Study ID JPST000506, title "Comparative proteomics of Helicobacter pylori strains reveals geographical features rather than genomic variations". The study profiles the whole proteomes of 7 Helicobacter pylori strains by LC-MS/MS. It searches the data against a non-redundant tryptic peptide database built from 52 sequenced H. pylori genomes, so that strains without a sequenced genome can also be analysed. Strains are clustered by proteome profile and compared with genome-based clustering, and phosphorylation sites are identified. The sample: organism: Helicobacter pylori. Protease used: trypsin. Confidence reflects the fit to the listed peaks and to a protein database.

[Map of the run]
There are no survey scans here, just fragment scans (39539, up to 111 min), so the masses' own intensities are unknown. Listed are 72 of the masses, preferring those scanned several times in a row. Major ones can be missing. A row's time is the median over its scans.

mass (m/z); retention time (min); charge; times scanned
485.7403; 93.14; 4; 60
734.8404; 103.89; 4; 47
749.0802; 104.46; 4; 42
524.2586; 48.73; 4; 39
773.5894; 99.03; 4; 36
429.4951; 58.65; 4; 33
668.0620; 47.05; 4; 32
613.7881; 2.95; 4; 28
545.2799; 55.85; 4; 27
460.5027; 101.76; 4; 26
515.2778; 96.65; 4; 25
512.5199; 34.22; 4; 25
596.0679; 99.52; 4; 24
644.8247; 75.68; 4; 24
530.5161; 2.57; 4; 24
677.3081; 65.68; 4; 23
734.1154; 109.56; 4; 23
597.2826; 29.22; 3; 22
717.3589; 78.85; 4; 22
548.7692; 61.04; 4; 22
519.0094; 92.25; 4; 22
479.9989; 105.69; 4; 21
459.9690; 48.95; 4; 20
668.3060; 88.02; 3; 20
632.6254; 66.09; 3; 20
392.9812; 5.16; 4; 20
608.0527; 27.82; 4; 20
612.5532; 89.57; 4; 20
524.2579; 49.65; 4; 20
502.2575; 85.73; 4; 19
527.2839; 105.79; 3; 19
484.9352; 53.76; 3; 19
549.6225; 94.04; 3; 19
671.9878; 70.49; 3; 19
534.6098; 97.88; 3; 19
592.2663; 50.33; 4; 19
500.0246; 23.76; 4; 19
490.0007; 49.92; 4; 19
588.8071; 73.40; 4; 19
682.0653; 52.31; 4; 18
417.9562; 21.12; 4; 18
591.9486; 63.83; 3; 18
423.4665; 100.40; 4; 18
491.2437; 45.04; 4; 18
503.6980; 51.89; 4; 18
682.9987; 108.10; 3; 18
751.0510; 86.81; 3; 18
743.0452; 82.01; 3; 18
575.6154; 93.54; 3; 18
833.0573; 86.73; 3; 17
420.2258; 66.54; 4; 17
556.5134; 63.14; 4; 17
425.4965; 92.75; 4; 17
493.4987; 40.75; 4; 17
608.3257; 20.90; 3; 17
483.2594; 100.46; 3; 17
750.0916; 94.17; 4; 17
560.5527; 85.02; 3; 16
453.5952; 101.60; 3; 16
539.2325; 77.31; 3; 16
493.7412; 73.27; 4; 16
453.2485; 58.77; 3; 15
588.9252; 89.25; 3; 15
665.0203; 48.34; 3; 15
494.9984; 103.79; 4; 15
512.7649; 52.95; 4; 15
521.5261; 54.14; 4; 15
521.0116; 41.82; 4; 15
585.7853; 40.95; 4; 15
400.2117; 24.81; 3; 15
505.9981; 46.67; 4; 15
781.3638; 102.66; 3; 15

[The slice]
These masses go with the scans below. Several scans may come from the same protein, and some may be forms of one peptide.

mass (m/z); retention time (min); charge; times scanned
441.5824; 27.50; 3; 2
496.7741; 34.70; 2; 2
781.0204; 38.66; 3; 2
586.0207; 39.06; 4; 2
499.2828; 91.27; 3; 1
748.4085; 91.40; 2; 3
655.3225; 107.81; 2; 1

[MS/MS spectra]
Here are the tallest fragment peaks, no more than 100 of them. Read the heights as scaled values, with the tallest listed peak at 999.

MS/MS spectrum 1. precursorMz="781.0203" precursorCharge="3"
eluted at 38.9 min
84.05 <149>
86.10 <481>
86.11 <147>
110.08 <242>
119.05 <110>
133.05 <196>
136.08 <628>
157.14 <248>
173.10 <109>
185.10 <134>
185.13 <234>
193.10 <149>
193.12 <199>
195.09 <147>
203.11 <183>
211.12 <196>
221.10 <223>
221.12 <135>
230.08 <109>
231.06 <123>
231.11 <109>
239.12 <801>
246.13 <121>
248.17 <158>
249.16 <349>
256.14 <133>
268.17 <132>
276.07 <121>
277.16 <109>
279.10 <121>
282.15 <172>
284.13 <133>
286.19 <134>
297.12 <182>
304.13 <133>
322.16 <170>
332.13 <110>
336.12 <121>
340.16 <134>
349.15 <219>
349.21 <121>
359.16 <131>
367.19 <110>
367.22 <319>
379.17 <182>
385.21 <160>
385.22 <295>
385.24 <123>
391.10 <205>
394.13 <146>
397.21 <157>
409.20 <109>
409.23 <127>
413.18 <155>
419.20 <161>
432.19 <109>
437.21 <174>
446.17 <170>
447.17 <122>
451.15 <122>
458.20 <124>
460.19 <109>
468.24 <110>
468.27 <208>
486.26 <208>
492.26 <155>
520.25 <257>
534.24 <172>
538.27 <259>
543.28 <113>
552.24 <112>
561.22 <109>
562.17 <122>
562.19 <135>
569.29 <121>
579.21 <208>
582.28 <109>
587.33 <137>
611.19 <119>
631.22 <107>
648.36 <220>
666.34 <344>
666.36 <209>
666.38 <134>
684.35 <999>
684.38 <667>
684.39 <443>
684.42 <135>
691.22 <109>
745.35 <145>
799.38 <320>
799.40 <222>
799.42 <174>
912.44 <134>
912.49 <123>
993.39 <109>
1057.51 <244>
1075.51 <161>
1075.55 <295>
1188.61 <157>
Best match: IATEQGYDDC[+57.0215]IYLDPTTHTK - secure, 99%
Source protein: Branched-chain-amino-acid aminotransferase (ilvE, Q9ZJF1)
Matched peaks: 133.05 imm. C(cam); 157.14 a2; 185.13 b2; 193.12 y3(2+); 248.17 y2; 268.17 b3-18; 286.19 b3; 322.16 int TTH-18; 336.12 int GYD; 340.16 int TTH; 349.15 int QGY; 359.16 int TEQ; 367.22 y3-18; 385.22 y3; 391.10 int DDC[+57.0215]; 394.13 int YDD; 397.21 b4-18; 451.15 int GYDD; 468.24 y4-18; 486.26 y4; 538.27 y9(2+); 543.28 b5; 569.29 y5-18; 582.28 b6-18; 587.33 y5; 666.34 y11-17(2+); 666.36 y6-18; 684.38 y6; 745.35 b7-18; 799.40 y7; 912.49 y8; 993.39 b9; 1057.51 y9-18; 1075.55 y9; 1188.61 y10

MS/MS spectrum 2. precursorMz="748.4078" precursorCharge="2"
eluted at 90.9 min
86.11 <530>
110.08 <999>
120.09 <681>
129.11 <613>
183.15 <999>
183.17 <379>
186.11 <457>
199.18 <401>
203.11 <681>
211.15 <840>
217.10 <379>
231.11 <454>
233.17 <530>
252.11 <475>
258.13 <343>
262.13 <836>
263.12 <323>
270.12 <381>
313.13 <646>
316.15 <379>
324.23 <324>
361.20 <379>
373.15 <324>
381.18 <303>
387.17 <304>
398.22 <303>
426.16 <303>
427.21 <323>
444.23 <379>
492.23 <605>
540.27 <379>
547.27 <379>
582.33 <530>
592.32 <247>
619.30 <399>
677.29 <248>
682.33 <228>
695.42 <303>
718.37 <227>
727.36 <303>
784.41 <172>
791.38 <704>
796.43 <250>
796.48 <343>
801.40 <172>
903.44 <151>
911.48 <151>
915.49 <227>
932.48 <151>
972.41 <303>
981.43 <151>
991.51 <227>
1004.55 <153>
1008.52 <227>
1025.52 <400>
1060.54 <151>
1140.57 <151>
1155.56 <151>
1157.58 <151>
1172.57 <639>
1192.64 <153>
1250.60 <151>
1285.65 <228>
Best match: LPLFNDTLIANHK - secure, 99%
Source protein: RNA polymerase sigma factor RpoD (rpoD, P55993)
Matched peaks: 183.15 a2; 211.15 b2; 324.23 b3; 381.18 y3-17; 398.22 y3; 582.33 y5; 682.33 b6-18; 695.42 y6; 784.41 b7-17; 796.48 y7; 801.40 b7; 911.48 y8; 1008.52 y9-17; 1025.52 y9; 1155.56 y10-17; 1172.57 y10; 1285.65 y11

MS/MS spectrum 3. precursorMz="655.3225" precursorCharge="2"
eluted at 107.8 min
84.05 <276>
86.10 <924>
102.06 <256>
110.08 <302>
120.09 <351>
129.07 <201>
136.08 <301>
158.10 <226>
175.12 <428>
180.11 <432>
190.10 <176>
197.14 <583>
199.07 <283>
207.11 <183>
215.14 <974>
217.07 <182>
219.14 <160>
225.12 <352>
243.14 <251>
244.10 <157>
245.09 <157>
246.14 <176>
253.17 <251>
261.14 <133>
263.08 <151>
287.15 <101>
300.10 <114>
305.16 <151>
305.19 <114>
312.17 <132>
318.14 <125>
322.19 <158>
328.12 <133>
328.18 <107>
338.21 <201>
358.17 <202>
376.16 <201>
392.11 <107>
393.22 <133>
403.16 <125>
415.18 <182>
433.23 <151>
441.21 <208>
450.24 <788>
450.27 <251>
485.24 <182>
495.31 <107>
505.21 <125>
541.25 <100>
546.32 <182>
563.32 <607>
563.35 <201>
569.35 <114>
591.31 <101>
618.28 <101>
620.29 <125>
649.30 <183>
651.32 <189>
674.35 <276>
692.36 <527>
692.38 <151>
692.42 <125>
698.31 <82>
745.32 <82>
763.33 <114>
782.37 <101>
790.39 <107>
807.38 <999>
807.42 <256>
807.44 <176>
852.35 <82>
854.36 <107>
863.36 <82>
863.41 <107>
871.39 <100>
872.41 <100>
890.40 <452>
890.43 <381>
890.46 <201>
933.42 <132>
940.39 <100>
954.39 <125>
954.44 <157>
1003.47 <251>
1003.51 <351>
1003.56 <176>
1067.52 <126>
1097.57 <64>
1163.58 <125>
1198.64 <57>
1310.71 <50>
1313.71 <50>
Best match: EILM[+15.9949]DELGAFR - secure, 99%
Source protein: a variant or close relative of Branched-chain-amino-acid aminotransferase (ilvE, Q9ZJF1)
Matched peaks: 158.10 y1-17; 175.12 y1; 215.14 a2; 225.12 b2-18; 243.14 b2; 305.16 y2-17; 322.19 y2; 338.21 b3-18; 358.17 int DEL; 392.11 int M[+15.9949]DE; 393.22 y3; 415.18 int DELG; 433.23 y4-17; 450.24 y4; 485.24 b4-18; 546.32 y5-17; 563.32 y5; 618.28 b5; 674.35 y6-18; 692.38 y6; 790.39 y7-17; 807.38 y7; 890.43 y8-64; 954.44 y8; 1003.51 y9-64; 1067.52 y9; 1163.58 y10-17

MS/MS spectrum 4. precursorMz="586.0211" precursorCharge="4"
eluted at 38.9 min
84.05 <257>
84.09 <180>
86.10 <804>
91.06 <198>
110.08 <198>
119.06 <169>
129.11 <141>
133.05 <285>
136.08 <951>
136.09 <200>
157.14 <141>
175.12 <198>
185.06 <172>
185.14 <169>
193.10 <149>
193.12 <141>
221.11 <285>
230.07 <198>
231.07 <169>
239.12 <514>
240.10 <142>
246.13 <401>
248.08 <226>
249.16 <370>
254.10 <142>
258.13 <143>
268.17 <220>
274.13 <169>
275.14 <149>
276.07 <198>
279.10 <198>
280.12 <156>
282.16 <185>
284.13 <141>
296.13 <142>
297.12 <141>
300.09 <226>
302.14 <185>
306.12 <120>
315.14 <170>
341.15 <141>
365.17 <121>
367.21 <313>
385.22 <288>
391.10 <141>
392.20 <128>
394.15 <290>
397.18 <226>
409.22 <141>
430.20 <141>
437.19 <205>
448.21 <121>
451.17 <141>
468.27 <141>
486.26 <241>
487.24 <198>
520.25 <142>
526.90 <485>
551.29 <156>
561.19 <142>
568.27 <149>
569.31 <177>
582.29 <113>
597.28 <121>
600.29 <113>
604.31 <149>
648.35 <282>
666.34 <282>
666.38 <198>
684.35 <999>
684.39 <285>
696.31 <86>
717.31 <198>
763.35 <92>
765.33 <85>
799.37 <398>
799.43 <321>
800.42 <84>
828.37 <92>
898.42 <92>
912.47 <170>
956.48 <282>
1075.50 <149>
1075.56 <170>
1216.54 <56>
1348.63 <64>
The same neutral mass as scan 1, at another charge and at about the same time. Shared peaks include scan 1's y3, y3(2+), y4, y8 and y9.
Best match: IATEQGYDDC[+57.0215]IYLDPTTHTK - probable, 90%
Source protein: Branched-chain-amino-acid aminotransferase (ilvE, Q9ZJF1)
Matched peaks: 193.12 y3(2+); 268.17 b3-18; 302.14 int ATE; 367.21 y3-18; 385.22 y3; 448.21 y8-17(2+); 468.27 y4-18; 486.26 y4; 526.90 y13(3+); 569.31 y5-18; 582.29 b6-18; 600.29 b6; 666.34 y11-17(2+); 666.38 y6-18; 684.35 y6; 763.35 b7; 799.37 y7; 912.47 y8; 1075.56 y9; 1348.63 y11

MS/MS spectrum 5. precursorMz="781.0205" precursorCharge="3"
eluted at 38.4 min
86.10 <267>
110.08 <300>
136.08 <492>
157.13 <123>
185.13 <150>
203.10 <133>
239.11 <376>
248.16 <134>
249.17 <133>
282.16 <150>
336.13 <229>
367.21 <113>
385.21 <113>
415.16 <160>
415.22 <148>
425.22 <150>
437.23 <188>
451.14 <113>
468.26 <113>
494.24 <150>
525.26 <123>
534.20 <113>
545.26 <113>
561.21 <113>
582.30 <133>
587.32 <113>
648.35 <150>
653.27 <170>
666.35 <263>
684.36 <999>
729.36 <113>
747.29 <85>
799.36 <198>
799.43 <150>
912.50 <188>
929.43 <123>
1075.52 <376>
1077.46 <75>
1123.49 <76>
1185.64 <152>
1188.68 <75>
Same precursor as scan 1. The peaks in common include that scan's b2, y2, y5, y6 and y8.
Best match: IATEQGYDDC[+57.0215]IYLDPTTHTK - probable, 90%
Source protein: Branched-chain-amino-acid aminotransferase (ilvE, Q9ZJF1)
Matched peaks: 157.13 a2; 185.13 b2; 203.10 int TT; 239.11 int TH; 248.16 y2; 367.21 y3-18; 385.21 y3; 415.22 b4; 451.14 int GYDD; 468.26 y4-18; 525.26 b5-18; 582.30 b6-18; 587.32 y5; 666.35 y6-18; 684.36 y6; 912.50 y8; 1075.52 y9

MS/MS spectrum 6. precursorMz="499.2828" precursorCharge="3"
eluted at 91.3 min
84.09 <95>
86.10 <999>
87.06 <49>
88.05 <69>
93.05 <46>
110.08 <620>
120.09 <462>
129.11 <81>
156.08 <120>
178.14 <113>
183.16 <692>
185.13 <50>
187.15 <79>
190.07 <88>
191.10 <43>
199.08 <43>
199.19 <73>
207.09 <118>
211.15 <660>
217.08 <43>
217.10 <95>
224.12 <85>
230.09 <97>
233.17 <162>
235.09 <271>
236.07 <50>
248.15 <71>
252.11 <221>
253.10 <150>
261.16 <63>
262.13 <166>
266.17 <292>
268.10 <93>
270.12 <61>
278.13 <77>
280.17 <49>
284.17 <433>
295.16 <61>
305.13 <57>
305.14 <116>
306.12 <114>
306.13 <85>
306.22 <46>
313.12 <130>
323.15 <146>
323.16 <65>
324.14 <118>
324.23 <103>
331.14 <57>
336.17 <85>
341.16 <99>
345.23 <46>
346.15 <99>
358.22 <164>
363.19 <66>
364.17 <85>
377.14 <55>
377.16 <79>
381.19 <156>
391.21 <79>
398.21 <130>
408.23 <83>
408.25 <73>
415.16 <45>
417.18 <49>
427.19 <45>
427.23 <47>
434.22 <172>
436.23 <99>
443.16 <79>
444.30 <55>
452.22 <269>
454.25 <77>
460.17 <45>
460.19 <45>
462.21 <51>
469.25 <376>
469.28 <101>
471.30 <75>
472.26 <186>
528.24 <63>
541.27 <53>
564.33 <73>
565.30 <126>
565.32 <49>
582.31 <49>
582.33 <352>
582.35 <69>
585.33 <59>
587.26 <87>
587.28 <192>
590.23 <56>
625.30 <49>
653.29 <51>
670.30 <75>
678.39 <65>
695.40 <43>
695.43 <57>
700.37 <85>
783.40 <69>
The same neutral mass as scan 2, at another charge and at about the same time. The peaks in common include that scan's b2, b3, y3, y5 and y6.
Best match: LPLFNDTLIANHK - secure, 99%
Source protein: RNA polymerase sigma factor RpoD (rpoD, P55993)
Matched peaks: 183.16 a2; 191.10 y3-17(2+); 211.15 b2; 266.17 y2-18; 284.17 y2; 306.22 b3-18; 323.15 int ANH; 324.23 b3; 358.22 int PLF; 381.19 y3-17; 398.21 y3; 436.23 int IANH; 452.22 y4-17; 469.25 y4; 471.30 b4; 472.26 int PLFN; 565.30 y5-17; 582.33 y5; 585.33 b5; 587.28 int PLFND; 678.39 y6-17; 695.43 y6; 700.37 b6; 783.40 b7-18

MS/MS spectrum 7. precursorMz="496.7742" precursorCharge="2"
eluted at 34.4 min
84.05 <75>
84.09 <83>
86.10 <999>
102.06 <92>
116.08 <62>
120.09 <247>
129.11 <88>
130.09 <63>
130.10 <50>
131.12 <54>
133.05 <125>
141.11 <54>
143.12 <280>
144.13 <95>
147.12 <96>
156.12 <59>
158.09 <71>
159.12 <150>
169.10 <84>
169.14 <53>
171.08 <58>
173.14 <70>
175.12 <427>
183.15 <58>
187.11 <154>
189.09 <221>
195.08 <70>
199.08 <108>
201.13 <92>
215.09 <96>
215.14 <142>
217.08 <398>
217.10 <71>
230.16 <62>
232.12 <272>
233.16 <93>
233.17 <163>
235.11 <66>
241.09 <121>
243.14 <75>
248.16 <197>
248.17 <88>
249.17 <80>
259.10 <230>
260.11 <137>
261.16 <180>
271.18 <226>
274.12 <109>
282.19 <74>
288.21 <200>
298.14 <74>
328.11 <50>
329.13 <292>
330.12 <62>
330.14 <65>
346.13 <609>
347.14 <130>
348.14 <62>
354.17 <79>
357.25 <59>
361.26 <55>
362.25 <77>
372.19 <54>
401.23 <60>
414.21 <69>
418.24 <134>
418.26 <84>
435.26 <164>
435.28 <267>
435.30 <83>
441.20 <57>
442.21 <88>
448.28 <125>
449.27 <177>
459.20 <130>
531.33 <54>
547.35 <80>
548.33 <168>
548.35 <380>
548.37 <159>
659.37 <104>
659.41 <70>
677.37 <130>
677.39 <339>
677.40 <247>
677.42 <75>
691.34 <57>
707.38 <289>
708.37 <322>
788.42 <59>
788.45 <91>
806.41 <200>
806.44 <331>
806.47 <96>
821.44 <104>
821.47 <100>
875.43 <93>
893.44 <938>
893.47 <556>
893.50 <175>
Best match: VSEELFLR - secure, 99%
Source protein: a variant or close relative of Branched-chain-amino-acid aminotransferase (ilvE, Q9ZJF1)
Matched peaks: 158.09 y1-17; 159.12 a2; 169.10 b2-18; 175.12 y1; 187.11 b2; 271.18 y2-17; 288.21 y2; 298.14 b3-18; 328.11 int SEE-18; 346.13 int SEE; 347.14 int SEE iso1; 418.24 y3-17; 435.28 y3; 531.33 y4-17; 548.35 y4; 659.37 y5-18; 677.40 y5; 788.42 y6-18; 806.44 y6; 893.47 y7

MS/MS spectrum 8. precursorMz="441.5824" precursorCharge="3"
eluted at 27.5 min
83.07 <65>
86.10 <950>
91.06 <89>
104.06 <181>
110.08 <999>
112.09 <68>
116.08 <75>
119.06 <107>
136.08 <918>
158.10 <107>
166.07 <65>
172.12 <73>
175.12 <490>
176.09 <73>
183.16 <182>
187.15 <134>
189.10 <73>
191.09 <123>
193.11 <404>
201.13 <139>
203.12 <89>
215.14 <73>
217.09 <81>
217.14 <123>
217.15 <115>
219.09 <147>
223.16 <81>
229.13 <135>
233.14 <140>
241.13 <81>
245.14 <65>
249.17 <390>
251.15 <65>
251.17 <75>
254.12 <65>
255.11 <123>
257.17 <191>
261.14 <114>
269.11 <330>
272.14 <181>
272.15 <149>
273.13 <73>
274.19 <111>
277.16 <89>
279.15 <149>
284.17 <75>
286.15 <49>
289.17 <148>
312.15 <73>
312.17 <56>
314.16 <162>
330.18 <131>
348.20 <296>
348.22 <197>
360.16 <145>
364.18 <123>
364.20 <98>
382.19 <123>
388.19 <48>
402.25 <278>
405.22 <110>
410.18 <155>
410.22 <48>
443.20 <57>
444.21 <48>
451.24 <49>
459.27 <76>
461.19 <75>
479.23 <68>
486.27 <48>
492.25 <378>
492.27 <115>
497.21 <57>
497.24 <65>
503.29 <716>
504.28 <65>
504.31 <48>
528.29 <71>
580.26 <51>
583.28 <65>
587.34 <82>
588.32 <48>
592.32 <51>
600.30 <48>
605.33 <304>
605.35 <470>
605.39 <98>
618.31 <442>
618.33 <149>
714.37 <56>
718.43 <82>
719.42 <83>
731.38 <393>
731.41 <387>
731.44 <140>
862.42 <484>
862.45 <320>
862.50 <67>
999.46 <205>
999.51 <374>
Best match: IPIHMIDTINR - secure, 99%
Source protein: RNA polymerase sigma factor RpoD (rpoD, P55993)
Matched peaks: 158.10 y1-17; 175.12 y1; 183.16 a2; 193.11 y3-17(2+); 272.14 y2-17; 289.17 y2; 360.16 int MID; 382.19 int IHM; 402.25 y3; 444.21 int DTIN; 486.27 y4-17; 503.29 y4; 592.32 b5; 600.30 y5-18; 605.33 y10(2+); 618.33 y5; 714.37 y6-17; 731.41 y6; 862.45 y7; 999.51 y8

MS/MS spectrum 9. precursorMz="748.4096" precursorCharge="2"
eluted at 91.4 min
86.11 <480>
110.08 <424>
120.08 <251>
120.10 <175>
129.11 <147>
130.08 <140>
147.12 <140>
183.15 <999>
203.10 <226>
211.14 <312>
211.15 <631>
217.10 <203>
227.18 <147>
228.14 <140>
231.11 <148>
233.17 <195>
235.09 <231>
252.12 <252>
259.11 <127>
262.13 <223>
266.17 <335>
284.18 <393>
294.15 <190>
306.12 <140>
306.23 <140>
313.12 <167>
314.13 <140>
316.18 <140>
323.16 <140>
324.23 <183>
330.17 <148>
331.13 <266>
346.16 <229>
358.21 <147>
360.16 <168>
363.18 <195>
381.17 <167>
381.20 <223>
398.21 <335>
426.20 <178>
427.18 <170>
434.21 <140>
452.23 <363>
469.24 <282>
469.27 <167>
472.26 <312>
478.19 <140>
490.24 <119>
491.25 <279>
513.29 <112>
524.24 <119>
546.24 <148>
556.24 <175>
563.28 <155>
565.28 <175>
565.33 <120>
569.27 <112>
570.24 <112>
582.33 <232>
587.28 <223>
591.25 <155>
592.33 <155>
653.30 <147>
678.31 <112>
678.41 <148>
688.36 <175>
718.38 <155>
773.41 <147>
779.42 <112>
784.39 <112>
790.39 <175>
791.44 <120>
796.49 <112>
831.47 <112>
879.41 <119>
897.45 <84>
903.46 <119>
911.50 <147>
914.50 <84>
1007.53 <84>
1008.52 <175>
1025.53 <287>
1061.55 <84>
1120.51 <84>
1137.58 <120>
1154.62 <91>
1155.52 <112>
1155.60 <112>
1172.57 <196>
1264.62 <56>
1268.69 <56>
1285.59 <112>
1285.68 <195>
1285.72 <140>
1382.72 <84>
Same precursor as scan 2. Shared peaks include scan 2's b3, y3, y5, y7, y8, y9, y10 and y11.
Best match: LPLFNDTLIANHK - secure, 99%
Source protein: RNA polymerase sigma factor RpoD (rpoD, P55993)
Matched peaks: 120.08 imm. F; 130.08 y1-17; 147.12 y1; 183.15 a2; 211.14 b2; 284.18 y2; 306.23 b3-18; 324.23 b3; 331.13 int NDT; 358.21 int PLF; 381.17 y3-17; 398.21 y3; 452.23 y4-17; 469.24 y4; 472.26 int PLFN; 478.19 int FNDT; 513.29 y9(2+); 582.33 y5; 587.28 int PLFND; 678.41 y6-17; 779.42 y7-17; 784.39 b7-17; 796.49 y7; 897.45 b8-17; 911.50 y8; 914.50 b8; 1007.53 y9-18; 1008.52 y9-17; 1025.53 y9; 1154.62 y10-18; 1155.60 y10-17; 1172.57 y10; 1268.69 y11-17; 1285.68 y11; 1382.72 y12

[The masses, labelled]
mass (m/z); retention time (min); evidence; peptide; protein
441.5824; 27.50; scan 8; IPIHMIDTINR; rpoD
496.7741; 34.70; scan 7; VSEELFLR; a variant or close relative of ilvE
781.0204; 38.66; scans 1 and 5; IATEQGYDDC[+57.0215]IYLDPTTHTK; ilvE
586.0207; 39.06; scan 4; IATEQGYDDC[+57.0215]IYLDPTTHTK; ilvE
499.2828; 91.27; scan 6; LPLFNDTLIANHK; rpoD
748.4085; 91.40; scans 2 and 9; LPLFNDTLIANHK; rpoD
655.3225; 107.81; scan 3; EILM[+15.9949]DELGAFR; a variant or close relative of ilvE

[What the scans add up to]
- Scans 1, 3, 4, 5 and 7: 3 peptides of Branched-chain-amino-acid aminotransferase (ilvE, Q9ZJF1) or of its close relatives.
- Scans 2, 6, 8 and 9: 2 peptides of RNA polymerase sigma factor RpoD (rpoD, P55993). These scans cover residues 352-364 and 509-519 of its 671 residues.